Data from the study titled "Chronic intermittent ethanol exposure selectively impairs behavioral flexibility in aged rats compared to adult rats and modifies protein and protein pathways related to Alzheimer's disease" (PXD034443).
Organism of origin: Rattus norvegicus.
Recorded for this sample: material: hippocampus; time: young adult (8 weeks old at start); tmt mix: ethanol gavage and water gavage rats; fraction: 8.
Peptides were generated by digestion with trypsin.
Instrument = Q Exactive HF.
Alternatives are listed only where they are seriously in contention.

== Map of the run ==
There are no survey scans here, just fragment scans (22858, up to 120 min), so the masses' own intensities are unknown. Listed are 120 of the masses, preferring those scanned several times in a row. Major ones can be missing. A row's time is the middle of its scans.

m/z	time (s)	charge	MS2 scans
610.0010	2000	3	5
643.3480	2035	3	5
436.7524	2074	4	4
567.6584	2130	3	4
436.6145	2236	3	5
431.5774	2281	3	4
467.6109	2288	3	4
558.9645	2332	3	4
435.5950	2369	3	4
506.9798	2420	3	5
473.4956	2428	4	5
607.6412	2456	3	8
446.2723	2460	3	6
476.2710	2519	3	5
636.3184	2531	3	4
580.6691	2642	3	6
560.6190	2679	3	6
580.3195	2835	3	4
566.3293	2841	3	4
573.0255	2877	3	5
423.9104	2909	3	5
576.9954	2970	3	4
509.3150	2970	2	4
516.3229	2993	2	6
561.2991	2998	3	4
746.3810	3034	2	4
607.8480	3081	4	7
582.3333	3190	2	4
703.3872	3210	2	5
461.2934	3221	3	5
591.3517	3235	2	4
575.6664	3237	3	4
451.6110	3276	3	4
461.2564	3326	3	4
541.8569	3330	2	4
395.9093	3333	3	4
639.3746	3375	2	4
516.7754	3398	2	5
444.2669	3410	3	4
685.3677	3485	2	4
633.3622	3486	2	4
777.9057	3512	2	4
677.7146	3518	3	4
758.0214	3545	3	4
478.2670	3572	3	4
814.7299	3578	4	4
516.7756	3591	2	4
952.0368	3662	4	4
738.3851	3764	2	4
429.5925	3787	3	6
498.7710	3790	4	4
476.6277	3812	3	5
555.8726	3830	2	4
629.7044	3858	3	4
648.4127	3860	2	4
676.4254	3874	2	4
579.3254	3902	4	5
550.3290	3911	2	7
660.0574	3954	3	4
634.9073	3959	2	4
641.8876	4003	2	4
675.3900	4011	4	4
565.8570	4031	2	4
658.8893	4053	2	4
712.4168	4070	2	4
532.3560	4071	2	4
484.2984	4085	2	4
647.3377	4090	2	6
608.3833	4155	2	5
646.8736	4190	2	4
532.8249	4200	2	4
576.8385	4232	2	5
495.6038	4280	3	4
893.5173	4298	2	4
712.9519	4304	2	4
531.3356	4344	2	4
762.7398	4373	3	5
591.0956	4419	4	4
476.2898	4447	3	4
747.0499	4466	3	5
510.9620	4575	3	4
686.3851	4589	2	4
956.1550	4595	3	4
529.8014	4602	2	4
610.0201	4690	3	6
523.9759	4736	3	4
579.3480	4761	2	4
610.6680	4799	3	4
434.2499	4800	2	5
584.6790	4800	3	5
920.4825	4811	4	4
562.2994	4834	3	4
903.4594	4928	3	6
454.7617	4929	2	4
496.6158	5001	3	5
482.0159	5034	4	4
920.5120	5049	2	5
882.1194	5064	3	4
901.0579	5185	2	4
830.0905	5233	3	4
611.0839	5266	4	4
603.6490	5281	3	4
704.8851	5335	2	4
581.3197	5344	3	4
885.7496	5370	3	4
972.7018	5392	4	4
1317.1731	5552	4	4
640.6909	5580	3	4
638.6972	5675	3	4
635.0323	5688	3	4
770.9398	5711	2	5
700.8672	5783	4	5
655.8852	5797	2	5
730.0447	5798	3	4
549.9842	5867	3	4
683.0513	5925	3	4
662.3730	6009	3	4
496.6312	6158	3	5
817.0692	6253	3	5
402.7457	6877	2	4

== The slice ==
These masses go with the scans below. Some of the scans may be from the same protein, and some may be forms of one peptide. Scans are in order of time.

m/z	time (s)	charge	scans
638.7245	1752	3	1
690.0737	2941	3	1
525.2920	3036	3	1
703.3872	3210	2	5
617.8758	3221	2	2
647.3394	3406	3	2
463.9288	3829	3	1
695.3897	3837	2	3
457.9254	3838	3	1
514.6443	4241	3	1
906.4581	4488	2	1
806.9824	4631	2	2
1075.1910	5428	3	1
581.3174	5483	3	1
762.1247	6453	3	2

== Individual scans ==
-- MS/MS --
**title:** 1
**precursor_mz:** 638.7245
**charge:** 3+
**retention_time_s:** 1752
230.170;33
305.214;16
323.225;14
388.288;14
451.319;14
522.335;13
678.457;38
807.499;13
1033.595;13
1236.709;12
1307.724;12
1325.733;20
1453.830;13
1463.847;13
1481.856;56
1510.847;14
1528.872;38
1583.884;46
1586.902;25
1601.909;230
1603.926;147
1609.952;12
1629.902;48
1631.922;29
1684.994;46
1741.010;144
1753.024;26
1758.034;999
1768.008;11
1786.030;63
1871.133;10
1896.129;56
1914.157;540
Assignment: (tmtpro)-GK(tmtpro)SPEEARK(tmtpro)
Confidence: probable, 90%
Runners-up: none found
Identified fragments:
precursor	1914.157
y3	678.457
whole tag	305.214
y1	451.319
y6	1033.595
y4	807.499
b8	1463.847
b6	1236.709

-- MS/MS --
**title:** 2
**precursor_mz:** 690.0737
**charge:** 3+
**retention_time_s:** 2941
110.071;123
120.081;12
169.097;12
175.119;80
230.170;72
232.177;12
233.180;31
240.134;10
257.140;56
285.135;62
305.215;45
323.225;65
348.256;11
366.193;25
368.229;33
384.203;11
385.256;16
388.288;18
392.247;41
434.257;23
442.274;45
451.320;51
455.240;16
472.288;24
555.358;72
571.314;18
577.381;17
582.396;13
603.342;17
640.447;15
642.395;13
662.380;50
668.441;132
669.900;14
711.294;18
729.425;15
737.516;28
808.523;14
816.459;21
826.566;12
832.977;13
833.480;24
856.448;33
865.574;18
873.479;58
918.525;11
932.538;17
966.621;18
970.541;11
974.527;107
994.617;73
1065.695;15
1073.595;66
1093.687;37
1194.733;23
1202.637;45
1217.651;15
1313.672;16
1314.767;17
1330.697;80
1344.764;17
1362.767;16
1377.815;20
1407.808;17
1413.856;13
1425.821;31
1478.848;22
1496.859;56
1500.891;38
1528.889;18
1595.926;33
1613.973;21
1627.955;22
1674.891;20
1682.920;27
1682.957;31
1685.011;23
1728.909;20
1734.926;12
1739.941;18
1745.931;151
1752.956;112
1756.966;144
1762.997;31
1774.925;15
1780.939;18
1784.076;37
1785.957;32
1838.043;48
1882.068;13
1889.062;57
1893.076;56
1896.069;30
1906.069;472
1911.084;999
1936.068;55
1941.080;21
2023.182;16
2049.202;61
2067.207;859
Assignment: HFVALSTNTDK(tmtpro)VK(tmtpro)
Confidence: favoured, 70%
Runners-up: anything else (outside chance, 30%)
Identified fragments:
imm H	110.071
b2	285.135
a2	257.140
y1	451.320
whole tag	305.215
y8	1500.891
y11	1784.076
b3-H2O	366.193
y10	1685.011
y9	1613.973
b4	455.240
y7	1413.856
imm F	120.081
b3	384.203

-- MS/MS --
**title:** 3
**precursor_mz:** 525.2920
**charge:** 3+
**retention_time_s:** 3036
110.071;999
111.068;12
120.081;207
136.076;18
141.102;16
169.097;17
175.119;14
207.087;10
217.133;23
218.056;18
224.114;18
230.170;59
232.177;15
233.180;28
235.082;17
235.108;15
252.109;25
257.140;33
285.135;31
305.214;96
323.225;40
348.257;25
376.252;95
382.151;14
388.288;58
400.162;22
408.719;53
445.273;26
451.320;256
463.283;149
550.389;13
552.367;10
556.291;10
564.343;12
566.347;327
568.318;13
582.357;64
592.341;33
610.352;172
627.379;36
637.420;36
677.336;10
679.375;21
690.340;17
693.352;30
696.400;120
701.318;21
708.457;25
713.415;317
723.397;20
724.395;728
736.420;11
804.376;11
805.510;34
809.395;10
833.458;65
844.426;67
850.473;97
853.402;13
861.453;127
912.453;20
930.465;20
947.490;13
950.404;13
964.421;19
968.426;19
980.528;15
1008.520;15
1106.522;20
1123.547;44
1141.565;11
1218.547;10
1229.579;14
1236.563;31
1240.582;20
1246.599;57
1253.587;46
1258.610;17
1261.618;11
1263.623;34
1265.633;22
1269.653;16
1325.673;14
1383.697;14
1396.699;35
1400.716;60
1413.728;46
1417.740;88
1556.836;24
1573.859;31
Assignment: (tmtpro)-ASFNHFDK(tmtpro)
Confidence: secure, 99%
Runners-up: none found
Identified fragments:
imm H	110.071
b4	724.395
y2	566.347
y3	713.415
y1	451.320
imm F	120.081
b3	610.352
b2	463.283
b5	861.453
a4	696.400
y4	850.473
whole tag	305.214
b1	376.252
b5-NH3	844.426
a5	833.458
a3	582.357
b7	1123.547
b3-H2O	592.341
internal-HF-CO	257.140
internal-HF	285.135
precursor	1573.859
b2-H2O	445.273
internal-NH	252.109
a1	348.257
internal-HFD	400.162
b7-NH3	1106.522
internal-NH-CO	224.114
a6	980.528
internal-SF	235.108
b6	1008.520
y5-NH3	947.490
y6²⁺	556.291

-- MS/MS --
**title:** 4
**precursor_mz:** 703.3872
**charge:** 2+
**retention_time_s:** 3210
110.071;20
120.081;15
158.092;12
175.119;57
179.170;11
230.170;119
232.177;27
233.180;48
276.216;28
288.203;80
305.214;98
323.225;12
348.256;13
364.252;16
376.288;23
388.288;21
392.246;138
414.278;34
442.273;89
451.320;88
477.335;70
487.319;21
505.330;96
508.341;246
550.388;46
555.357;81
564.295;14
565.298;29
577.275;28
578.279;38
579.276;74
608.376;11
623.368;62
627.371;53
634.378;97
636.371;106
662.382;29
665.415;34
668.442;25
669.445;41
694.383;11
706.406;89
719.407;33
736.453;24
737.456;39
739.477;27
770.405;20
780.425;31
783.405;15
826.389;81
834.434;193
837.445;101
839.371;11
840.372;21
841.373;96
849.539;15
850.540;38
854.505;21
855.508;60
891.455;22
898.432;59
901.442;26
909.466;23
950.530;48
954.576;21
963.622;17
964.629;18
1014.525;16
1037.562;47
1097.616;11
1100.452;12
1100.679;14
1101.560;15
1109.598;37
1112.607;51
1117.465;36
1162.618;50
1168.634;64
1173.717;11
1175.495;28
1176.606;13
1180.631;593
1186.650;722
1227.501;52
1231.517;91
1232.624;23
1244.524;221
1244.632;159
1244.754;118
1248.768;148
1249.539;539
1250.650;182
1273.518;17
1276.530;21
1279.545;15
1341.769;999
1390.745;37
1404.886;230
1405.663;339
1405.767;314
Assignment: (tmtpro)-SIMM(ox)DGK(tmtpro)
Confidence: probable, 90%
Runners-up: none found
Identified fragments:
precursor	1405.767
y2	508.341
b5-CH4SO	834.434
b1	392.246
b3	636.371
y5-CH4SO	837.445
whole tag	305.214
b2	505.330
y4-CH4SO	706.406
y1	451.320
a2	477.335
y3	623.368
b5	898.432
y6-CH4SO	950.530
b4-CH4SO	719.407
y5	901.442
b6-CH4SO	891.455
b2-H2O	487.319
y4	770.405
y6	1014.525
a1	364.252
b4	783.405
precursor-H2O²⁺	694.383
a3	608.376
Likely interfering peptide: (tmtpro)-GSDFDC(cam)ELR, charge 2, m/z 701.83; its peaks: y1 175.119, y2 288.203, b3 564.295, y4 577.275, b5 826.389, y6 839.371

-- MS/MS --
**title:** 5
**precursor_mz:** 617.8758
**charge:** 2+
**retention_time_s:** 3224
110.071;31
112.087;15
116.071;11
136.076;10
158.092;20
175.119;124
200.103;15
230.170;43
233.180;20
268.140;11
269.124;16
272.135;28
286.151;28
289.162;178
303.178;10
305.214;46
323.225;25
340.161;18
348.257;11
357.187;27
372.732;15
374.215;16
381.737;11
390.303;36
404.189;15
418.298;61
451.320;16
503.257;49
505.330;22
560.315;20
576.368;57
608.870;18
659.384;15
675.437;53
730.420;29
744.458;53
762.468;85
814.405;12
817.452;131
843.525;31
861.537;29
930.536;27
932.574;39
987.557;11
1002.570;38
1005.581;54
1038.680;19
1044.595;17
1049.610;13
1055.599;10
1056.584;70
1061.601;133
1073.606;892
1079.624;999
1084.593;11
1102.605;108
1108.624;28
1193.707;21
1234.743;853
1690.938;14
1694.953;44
Assignment: (tmtpro)-ISAVSVAQR
Confidence: secure, 99%
Runners-up: none found
Identified fragments:
precursor	1234.743
y8	817.452
y1	175.119
b5	762.468
b1	418.298
b3	576.368
b4	675.437
b5-H2O	744.458
whole tag	305.214
b7	932.574
a1	390.303
b6-H2O	843.525
y7	730.420
b6	861.537
y2-NH3	286.151
y3-NH3	357.187
b2	505.330
y1-NH3	158.092
y5	560.315
precursor-H2O²⁺	608.870
y3	374.215
imm R-NH3	112.087
y6	659.384
y2	303.178

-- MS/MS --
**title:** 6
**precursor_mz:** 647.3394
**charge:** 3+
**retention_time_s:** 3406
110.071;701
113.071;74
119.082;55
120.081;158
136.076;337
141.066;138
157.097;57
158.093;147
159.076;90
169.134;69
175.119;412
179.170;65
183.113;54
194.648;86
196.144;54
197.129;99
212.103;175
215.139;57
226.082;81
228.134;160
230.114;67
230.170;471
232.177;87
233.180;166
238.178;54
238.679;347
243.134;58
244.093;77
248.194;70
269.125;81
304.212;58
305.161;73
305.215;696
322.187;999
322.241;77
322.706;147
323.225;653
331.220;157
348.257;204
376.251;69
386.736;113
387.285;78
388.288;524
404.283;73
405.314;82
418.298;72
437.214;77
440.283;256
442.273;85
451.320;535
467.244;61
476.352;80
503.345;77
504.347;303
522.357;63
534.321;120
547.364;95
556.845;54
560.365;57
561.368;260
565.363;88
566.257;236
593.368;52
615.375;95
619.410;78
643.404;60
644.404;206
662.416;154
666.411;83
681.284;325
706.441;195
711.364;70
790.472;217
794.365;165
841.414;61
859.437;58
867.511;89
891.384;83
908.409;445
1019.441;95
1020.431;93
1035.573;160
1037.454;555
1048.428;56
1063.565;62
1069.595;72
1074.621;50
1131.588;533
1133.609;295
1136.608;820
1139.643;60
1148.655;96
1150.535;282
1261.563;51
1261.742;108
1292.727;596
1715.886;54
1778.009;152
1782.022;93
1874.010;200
Assignment: K(tmtpro)AGTQIENIDEDFR
Confidence: probable, 90%
Runners-up: (tmtpro)-KAGTQIENIDEDFR (outside chance, 5%)
Identified fragments under the best match:
y2	322.187
whole tag	305.215
y8	1037.454
y7	908.409
y1	175.119
y5	681.284
b2	504.347
y9	1150.535
b3	561.368
y4	566.257
b5	790.472
b4-H2O	644.404
internal-AGT-H2O	212.103
y6	794.365
imm F	120.081
b4	662.416
b4-H2O²⁺	322.706
y1-NH3	158.093
b5-H2O²⁺	386.736
y8-H2O	1019.441
y8-NH3	1020.431
y7-NH3	891.384
a1	405.314
a2	476.352
y3	437.214
y2-NH3	305.161
internal-AGT	230.114
y10-NH3	1261.563

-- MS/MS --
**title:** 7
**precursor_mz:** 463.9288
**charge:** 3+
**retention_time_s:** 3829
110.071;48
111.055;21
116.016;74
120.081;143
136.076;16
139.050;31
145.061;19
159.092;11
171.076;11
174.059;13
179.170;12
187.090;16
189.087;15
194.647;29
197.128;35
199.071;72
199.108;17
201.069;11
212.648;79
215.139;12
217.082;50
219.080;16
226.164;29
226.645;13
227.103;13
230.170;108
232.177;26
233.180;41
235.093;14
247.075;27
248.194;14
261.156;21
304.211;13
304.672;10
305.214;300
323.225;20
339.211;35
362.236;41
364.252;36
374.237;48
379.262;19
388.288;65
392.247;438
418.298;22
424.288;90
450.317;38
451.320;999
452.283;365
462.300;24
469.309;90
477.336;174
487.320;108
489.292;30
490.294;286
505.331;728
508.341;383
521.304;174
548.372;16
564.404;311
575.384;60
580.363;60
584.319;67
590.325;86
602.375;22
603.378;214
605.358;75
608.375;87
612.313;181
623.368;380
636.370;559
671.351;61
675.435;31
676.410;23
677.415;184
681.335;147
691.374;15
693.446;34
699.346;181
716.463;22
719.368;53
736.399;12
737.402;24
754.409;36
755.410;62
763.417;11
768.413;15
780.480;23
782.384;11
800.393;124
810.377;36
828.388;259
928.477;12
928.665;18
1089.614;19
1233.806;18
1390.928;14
Against scan 4, the neutral mass is about 16.00 Da lighter. The peaks in common include that scan's b1, b2, b3, y1, y2 and y3. Shifted by that mass: scan 4's y4 to 754.409.
Assignment: (tmtpro)-SIMMDGK(tmtpro)
Confidence: secure, 99%
Runners-up: none found
Identified fragments:
y1	451.320
b2	505.331
b3	636.370
b1	392.247
y2	508.341
y3	623.368
whole tag	305.214
a2	477.336
b2-H2O	487.320
a3	608.375
y3-H2O	605.358
a1	364.252
y4	754.409
y1²⁺	226.164
internal-MD	247.075
internal-MD-CO	219.080
y4-H2O	736.399

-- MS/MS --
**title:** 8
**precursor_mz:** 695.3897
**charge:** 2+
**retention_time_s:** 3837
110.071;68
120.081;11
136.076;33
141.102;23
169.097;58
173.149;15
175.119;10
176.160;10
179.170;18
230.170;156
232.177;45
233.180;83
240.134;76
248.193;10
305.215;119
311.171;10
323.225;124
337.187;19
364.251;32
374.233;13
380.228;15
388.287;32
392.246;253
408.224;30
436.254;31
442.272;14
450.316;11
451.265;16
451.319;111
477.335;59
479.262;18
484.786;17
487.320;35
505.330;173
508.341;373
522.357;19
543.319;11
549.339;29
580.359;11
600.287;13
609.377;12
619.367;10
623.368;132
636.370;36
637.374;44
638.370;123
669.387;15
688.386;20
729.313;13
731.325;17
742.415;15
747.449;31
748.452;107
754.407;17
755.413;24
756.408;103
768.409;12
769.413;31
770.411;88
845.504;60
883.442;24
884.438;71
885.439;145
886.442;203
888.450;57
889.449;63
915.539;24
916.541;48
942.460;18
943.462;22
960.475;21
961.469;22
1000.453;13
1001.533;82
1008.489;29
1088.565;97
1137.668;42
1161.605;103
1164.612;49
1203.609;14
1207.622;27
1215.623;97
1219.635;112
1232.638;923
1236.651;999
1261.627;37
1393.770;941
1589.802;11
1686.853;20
Same neutral mass as scan 7, at another charge and at about the same time. The peaks in common include that scan's b1, b2, b3, y1, y2, y3 and y4.
Assignment: (tmtpro)-SIMMDGK(tmtpro)
Confidence: secure, 99%
Runners-up: none found
Identified fragments:
y2	508.341
b1	392.246
b2	505.330
y3	623.368
whole tag	305.215
y1	451.319
a2	477.335
b3	636.370
b2-H2O	487.320
a1	364.251
y4	754.407

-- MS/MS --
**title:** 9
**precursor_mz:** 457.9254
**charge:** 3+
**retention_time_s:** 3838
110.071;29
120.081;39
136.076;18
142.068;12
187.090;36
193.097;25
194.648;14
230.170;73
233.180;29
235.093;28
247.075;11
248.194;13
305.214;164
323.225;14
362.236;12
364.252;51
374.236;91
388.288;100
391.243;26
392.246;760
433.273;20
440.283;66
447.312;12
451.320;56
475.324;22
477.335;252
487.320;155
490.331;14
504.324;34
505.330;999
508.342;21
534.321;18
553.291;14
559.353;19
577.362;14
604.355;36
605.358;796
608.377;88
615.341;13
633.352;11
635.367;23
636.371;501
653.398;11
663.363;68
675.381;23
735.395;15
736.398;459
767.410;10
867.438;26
Against scan 7, the neutral mass is about 18.01 Da lighter. The peaks in common include that scan's b1, b2, b3, y1 and y2. Moved by the same mass: that scan's y3 to 605.358, y4 to 736.398.
Assignment: (tmtpro)-SIMMD(-h2o)GK(tmtpro)
Confidence: probable, 90%
Runners-up: none found
Identified fragments:
b2	505.330
y3	605.358
b1	392.246
b3	636.371
y4	736.398
a2	477.335
whole tag	305.214
b2-H2O	487.320
a3	608.377
y1	451.320
a1	364.252
y5	867.438
y2	508.342
y2-H2O	490.331
b4	767.410

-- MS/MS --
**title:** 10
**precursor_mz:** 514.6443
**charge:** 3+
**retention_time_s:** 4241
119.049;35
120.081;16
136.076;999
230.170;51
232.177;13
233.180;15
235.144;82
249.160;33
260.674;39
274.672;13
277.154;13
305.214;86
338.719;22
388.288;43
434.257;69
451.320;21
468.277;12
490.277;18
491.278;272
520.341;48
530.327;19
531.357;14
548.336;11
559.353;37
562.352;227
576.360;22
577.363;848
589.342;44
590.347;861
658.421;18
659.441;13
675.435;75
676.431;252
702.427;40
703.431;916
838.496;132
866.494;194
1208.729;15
Assignment: (tmtpro)-EGVLYVGS(-h2o)K(tmtpro)
Confidence: probable, 90%
Runners-up: none found
Identified fragments:
imm Y	136.076
b4	703.431
b3	590.347
y3	577.363
b2	491.278
y4	676.431
a3	562.352
b5	866.494
a5	838.496
whole tag	305.214
a4	675.435
b1	434.257
y2	520.341
y2²⁺	260.674
y3-H2O	559.353
internal-LY-CO	249.160
y4²⁺	338.719
y1	451.320
y4-H2O	658.421
internal-LY	277.154
y6-NH3²⁺	468.277

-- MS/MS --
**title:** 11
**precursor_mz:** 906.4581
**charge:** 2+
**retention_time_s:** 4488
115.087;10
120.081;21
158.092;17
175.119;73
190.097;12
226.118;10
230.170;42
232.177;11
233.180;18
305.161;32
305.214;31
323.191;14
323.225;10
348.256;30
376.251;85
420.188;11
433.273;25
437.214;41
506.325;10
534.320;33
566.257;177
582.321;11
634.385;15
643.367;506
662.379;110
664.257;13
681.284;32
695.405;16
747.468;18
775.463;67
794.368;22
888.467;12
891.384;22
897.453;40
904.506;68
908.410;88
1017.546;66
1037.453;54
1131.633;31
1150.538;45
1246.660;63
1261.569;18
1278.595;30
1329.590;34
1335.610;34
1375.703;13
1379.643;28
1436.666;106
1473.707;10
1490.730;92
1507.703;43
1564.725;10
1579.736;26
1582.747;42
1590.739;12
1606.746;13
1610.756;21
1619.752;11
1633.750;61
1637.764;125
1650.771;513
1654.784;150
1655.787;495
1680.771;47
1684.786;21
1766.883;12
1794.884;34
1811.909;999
Relative to scan 6, this peptide measures about 128.09 Da lighter. The peaks in common include that scan's y1, y3, y4, y5, y6, y7, y8 and y9. Moved by the same mass: that scan's b2 to 376.251 (b1 here), b3 to 433.273 (b2 here), b4 to 534.320 (b3 here), b5 to 662.379 (b4 here).
Assignment: (tmtpro)-AGTQIENIDEDFR
Confidence: secure, 99%
Runners-up: none found
Identified fragments:
precursor	1811.909
y4	566.257
b4	662.379
y12	1436.666
b11	1490.730
y7	908.410
b1	376.251
y1	175.119
b6	904.506
b5	775.463
b9	1246.660
y8	1037.453
y9	1150.538
y3	437.214
precursor-H2O²⁺	897.453
b3	534.320
y2-NH3	305.161
y5	681.284
b8	1131.633
whole tag	305.214
a1	348.256
y10	1278.595
y11	1379.643
b2	433.273
y6	794.368
y7-NH3	891.384
imm F	120.081
a5	747.468
y10-NH3	1261.569
y1-NH3	158.092
a4	634.385
y5-NH3	664.257
b10	1375.703
y3-NH3	420.188
a3	506.325
b11-NH3	1473.707

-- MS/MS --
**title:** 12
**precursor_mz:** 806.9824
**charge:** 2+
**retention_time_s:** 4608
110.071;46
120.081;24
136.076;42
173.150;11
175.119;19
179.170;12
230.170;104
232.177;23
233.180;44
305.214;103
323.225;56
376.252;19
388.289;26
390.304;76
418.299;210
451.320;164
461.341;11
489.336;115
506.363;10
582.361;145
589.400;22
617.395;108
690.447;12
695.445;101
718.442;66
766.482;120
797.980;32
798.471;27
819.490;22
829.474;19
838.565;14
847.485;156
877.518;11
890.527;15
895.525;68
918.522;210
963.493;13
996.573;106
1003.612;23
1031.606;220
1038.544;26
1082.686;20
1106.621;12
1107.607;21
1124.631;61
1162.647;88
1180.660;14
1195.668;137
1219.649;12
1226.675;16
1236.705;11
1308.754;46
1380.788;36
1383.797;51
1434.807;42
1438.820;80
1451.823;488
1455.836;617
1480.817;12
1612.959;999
Assignment: (tmtpro)-LAQTEALMK(tmtpro)
Confidence: secure, 99%
Runners-up: none found
Identified fragments:
precursor	1612.959
b7	1031.606
b1	418.299
b6	918.522
y1	451.320
b5	847.485
y2	582.361
y8	1195.668
y4	766.482
b2	489.336
b3	617.395
y6	996.573
whole tag	305.214
y3	695.445
b8	1162.647
a1	390.304
y5	895.525
b4	718.442
y7	1124.631
precursor-H2O²⁺	797.980
precursor-NH3²⁺	798.471
a7	1003.612
a5	819.490
a3	589.400
y7-NH3	1107.607
b5-H2O	829.474
a6	890.527
a4	690.447
y7-H2O	1106.621
a2	461.341
y5-H2O	877.518

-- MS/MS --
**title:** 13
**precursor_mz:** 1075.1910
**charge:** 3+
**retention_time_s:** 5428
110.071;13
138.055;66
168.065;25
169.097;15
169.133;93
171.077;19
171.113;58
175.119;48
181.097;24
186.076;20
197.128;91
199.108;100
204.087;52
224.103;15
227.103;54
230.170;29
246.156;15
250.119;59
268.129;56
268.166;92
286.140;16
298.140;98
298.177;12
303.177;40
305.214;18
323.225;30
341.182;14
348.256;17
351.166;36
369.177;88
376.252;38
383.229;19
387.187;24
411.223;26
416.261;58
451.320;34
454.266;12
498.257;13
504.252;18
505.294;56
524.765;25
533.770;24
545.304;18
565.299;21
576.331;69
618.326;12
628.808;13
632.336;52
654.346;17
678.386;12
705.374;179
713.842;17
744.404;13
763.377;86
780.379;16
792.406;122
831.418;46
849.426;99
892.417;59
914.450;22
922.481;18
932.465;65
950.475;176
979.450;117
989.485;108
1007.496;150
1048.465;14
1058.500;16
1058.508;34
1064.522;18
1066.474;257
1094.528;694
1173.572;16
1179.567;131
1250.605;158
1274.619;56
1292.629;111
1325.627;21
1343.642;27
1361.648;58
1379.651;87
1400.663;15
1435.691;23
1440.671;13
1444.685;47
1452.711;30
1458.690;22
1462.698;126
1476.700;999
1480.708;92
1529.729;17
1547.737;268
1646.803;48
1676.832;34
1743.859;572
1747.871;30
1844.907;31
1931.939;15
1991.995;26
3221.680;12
Assignment: (tmtpro)-AEAESGTGSPTSTPVAPEALSSEMSELGAR
Confidence: secure, 99%
Runners-up: none found
Identified fragments:
y14	1476.700
b9	1094.528
y17	1743.859
y15	1547.737
y10	1066.474
b4	705.374
b7	950.475
y12	1250.605
b8	1007.496
y11	1179.567
b13-H2O	1462.698
b5	792.406
y9	979.450
b11	1292.629
b8-H2O	989.485
internal-PT	199.108
b6	849.426
internal-APE	298.140
internal-PV-CO	169.133
internal-PVA	268.166
b13	1480.708
internal-PV	197.128
internal-APEA	369.177
b12	1379.651
y7	763.377
b3	576.331
b7-H2O	932.465
y8	892.417
y4	416.261
internal-VA	171.113
b12-H2O	1361.648
b11-H2O	1274.619
internal-SPT-H2O	268.129
b2	505.294
internal-PE	227.103
y6	632.336
y16	1646.803
y1	175.119
b6-H2O	831.418
y3	303.177
b1	376.252
b15	1676.832
b17	1844.907
a13	1452.711
b16	1747.871
internal-PEAL	411.223
internal-PT-H2O	181.097
internal-PTST	387.187
y14-H2O	1458.690
y18-NH3²⁺	914.450
internal-PVAPEA	565.299
a7	922.481
whole tag	305.214
y5	545.304
a1	348.256
y15-H2O	1529.729
b10-H2O	1173.572
internal-SPT	286.140
y19	1931.939
internal-AP	169.097
y2	246.156
y10-H2O	1048.465
internal-PEALS	498.257
internal-TPV	298.177

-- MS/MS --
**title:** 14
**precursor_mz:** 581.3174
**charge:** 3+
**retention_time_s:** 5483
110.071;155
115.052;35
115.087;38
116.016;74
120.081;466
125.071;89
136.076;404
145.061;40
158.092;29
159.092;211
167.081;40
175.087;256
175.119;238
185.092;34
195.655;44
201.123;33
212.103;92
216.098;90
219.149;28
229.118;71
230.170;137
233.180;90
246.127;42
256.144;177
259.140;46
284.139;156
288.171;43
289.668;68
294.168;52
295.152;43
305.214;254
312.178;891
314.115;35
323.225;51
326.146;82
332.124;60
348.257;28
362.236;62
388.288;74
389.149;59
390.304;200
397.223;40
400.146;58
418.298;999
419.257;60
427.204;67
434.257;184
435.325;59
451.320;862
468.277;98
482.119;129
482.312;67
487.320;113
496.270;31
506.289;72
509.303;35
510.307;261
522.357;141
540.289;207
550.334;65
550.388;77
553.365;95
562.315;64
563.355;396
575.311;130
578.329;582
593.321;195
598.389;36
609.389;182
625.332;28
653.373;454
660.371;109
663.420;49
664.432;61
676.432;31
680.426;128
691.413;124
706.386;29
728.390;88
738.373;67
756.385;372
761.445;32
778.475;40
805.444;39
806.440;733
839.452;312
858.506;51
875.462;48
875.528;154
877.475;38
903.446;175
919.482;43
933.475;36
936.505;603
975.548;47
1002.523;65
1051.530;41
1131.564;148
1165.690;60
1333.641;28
Assignment: (tmtpro)-IC(cam)IDPWLLDHR
Confidence: secure, 99%
Runners-up: none found
Identified fragments:
b1	418.298
y2	312.178
b4	806.440
y7	936.505
b2	578.329
y5	653.373
y6	839.452
internal-PWLL	510.307
whole tag	305.214
y1	175.119
imm W	159.092
y4	540.289
a1	390.304
internal-PW-CO	256.144
internal-PW	284.139
imm H	110.071
precursor-H2O³⁺	575.311
b3	691.413
internal-ID	229.118
y3	427.204
a2	550.334
internal-C(cam)ID	389.149
y2-H2O	294.168
a3	663.420
y2-NH3	295.152
y7-NH3	919.482
y8	1051.530
internal-PWL	397.223
internal-ID-CO	201.123
y1-NH3	158.092
internal-PWLLD	625.332

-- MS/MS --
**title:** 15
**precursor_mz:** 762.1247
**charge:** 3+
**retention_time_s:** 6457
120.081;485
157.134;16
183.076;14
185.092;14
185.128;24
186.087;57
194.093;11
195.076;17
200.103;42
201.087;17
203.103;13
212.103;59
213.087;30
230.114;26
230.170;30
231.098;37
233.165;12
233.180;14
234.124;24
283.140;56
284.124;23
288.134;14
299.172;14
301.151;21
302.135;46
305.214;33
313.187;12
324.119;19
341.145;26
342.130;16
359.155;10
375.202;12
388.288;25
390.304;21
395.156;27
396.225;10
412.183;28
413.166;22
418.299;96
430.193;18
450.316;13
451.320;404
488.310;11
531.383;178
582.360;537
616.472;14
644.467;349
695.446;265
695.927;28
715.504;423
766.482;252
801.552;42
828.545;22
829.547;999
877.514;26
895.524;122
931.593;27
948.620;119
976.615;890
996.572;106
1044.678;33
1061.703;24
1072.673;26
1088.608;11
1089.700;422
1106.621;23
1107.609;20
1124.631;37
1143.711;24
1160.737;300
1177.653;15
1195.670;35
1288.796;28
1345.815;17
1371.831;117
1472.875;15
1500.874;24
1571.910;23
Compared with scan 12, this peptide measures about 671.40 Da heavier. The peaks in common include that scan's y1, y2, y3, y4, y5, y6, y7 and y8. Moved by the same mass: scan 12's b2 to 1160.737 (b8 here), b3 to 1288.796 (b9 here).
Assignment: (tmtpro)-ILLANFLAQTEALMK(tmtpro)
Confidence: secure, 99%
Runners-up: none found
Identified fragments:
b5	829.547
b6	976.615
y2	582.360
imm F	120.081
b4	715.504
b7	1089.700
y1	451.320
b3	644.467
b8	1160.737
y3	695.446
y4	766.482
b2	531.383
y5	895.524
a6	948.620
b10-H2O	1371.831
y6	996.572
b1	418.299
internal-QT-H2O	212.103
internal-AN	186.087
internal-AQT-H2O	283.140
internal-TEA	302.135
a5	801.552
internal-AQ	200.103
y7	1124.631
internal-TE	231.098
y8	1195.670
whole tag	305.214
internal-TE-H2O	213.087
b9	1288.796
internal-QT	230.114
internal-QTE-H2O	341.145
b7-NH3	1072.673
y5-H2O	877.514
a7	1061.703
b8-NH3	1143.711
internal-LA	185.128
b11-H2O	1500.874
internal-TEA-H2O	284.124
y7-H2O	1106.621
b12-H2O	1571.910
internal-AQT	301.151
a1	390.304
y7-NH3	1107.609
internal-AQTE	430.193
internal-EA	201.087
internal-LA-CO	157.134
y8-H2O	1177.653
a3	616.472
internal-EA-H2O	183.076
internal-LAN	299.172
internal-TE-CO	203.103
internal-LAQ	313.187
internal-NFL	375.202
internal-QTE	359.155

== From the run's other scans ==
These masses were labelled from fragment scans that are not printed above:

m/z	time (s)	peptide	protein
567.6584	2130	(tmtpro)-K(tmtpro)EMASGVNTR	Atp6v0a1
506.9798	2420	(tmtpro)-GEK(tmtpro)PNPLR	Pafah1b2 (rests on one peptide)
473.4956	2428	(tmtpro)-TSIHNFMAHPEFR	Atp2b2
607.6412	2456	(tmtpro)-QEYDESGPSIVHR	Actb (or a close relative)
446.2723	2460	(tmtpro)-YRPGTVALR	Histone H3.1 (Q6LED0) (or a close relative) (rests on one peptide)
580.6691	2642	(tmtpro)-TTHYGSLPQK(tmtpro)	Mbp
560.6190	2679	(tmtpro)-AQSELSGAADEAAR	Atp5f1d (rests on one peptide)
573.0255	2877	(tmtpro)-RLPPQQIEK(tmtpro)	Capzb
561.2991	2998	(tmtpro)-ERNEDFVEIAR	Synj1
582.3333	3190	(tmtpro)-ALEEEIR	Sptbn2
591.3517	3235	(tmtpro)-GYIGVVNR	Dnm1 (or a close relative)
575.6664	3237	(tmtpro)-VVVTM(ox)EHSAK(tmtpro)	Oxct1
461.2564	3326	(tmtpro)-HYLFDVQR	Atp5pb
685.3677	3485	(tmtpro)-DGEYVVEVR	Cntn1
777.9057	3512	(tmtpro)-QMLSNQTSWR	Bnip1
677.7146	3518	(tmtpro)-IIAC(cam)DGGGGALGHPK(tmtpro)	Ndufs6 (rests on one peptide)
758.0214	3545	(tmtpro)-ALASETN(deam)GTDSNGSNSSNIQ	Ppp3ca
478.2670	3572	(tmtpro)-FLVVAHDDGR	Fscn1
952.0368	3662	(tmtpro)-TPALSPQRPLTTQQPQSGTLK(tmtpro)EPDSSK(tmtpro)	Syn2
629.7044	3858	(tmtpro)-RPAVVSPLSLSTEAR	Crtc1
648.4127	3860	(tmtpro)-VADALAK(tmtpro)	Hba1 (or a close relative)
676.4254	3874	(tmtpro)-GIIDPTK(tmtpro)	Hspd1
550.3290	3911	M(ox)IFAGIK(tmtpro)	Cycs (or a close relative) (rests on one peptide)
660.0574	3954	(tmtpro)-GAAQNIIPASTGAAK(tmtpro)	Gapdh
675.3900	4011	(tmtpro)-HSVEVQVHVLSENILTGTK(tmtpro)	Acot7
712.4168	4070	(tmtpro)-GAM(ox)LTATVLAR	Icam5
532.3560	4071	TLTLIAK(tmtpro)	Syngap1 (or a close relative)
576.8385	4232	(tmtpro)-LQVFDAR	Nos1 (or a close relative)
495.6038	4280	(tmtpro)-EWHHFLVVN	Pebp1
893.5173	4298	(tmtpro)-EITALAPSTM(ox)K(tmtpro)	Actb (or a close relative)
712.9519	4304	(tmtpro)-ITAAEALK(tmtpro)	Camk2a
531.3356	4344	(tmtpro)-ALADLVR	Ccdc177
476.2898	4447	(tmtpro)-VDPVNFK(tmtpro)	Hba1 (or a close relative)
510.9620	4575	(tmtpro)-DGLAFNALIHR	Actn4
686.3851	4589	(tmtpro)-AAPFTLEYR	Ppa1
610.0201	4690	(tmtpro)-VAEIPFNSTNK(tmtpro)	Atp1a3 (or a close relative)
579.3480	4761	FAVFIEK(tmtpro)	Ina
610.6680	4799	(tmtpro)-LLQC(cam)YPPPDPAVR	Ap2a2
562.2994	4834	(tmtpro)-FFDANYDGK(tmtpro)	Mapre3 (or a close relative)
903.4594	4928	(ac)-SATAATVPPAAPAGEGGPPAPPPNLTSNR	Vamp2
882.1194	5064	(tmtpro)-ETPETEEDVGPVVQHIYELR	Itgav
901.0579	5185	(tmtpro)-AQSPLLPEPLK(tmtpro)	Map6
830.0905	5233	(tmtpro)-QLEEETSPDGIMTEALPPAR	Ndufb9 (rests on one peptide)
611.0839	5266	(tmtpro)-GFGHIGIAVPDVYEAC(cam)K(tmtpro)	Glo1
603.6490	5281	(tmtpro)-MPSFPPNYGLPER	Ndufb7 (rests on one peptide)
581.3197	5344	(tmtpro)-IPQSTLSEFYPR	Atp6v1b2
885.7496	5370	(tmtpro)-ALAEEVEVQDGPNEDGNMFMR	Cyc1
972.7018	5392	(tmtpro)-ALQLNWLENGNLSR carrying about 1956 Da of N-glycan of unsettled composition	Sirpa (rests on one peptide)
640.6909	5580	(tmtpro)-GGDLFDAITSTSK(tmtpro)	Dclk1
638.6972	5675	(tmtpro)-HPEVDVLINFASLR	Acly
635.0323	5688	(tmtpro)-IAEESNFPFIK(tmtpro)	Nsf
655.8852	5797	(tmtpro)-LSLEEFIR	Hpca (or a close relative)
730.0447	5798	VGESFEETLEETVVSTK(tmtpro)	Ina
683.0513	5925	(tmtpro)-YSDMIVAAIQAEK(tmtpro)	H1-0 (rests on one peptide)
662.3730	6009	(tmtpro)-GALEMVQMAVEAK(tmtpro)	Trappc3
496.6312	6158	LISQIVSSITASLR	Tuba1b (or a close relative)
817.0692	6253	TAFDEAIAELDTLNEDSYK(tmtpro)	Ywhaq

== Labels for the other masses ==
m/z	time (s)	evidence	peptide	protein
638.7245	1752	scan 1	(tmtpro)-GK(tmtpro)SPEEARK(tmtpro)	Gpi
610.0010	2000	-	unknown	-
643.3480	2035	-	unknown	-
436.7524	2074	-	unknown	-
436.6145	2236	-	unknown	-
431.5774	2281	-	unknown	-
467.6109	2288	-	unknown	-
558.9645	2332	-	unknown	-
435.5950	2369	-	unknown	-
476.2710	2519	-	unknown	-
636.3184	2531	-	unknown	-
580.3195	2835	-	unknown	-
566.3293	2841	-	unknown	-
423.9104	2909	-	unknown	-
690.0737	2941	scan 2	HFVALSTNTDK(tmtpro)VK(tmtpro) (uncertain)	Gpi, if the peptide is right
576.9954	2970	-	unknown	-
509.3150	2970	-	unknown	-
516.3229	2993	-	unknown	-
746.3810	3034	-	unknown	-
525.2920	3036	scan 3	(tmtpro)-ASFNHFDK(tmtpro)	Actn4
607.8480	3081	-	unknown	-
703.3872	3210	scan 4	(tmtpro)-SIMM(ox)DGK(tmtpro)	Gpi
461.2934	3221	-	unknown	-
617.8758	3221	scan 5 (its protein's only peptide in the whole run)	(tmtpro)-ISAVSVAQR	Dhx30 (rests on one peptide)
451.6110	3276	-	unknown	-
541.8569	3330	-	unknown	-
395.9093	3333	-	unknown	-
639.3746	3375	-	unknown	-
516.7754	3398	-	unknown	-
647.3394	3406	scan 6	K(tmtpro)AGTQIENIDEDFR (site uncertain)	Actn4
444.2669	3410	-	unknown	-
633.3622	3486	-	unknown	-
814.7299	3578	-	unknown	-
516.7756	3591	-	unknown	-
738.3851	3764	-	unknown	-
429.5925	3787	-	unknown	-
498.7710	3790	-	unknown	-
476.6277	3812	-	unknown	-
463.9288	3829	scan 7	(tmtpro)-SIMMDGK(tmtpro)	Gpi
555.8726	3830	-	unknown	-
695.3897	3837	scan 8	(tmtpro)-SIMMDGK(tmtpro)	Gpi
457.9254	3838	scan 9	(tmtpro)-SIMMD(-h2o)GK(tmtpro)	Gpi
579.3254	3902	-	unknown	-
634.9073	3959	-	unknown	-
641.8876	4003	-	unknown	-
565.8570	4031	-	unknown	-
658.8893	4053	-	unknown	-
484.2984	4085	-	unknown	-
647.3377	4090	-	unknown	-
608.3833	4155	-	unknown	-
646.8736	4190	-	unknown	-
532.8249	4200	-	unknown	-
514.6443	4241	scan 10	(tmtpro)-EGVLYVGS(-h2o)K(tmtpro)	Snca (or a close relative)
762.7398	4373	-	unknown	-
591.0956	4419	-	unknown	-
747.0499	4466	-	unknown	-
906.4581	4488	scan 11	(tmtpro)-AGTQIENIDEDFR	Actn4
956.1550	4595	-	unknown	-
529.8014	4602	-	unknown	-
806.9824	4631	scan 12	(tmtpro)-LAQTEALMK(tmtpro)	Gpi
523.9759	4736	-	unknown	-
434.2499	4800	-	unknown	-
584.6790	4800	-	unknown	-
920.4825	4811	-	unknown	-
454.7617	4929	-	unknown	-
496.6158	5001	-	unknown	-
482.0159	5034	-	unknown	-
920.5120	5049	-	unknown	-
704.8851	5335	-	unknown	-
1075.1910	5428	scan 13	(tmtpro)-AEAESGTGSPTSTPVAPEALSSEMSELGAR	Camsap3
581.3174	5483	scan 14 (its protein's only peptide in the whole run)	(tmtpro)-IC(cam)IDPWLLDHR	Rnf149 (rests on one peptide)
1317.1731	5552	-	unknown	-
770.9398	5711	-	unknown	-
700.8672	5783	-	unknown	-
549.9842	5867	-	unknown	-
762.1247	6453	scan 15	(tmtpro)-ILLANFLAQTEALMK(tmtpro)	Gpi
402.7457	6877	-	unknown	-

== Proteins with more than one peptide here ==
- Scans 1, 4, 7, 8, 9, 12 and 15: 4 peptides of Glucose-6-phosphate isomerase (Gpi, Q6P6V0). These scans cover residues 110-116 and 424-447 of its 558 residues. Scan 2 may belong here too.
- Scans 3, 6 and 11: 3 peptides of Alpha-actinin-4 (Actn4, Q9QXQ0). These scans cover residues 66-79 and 772-779 of its 911 residues.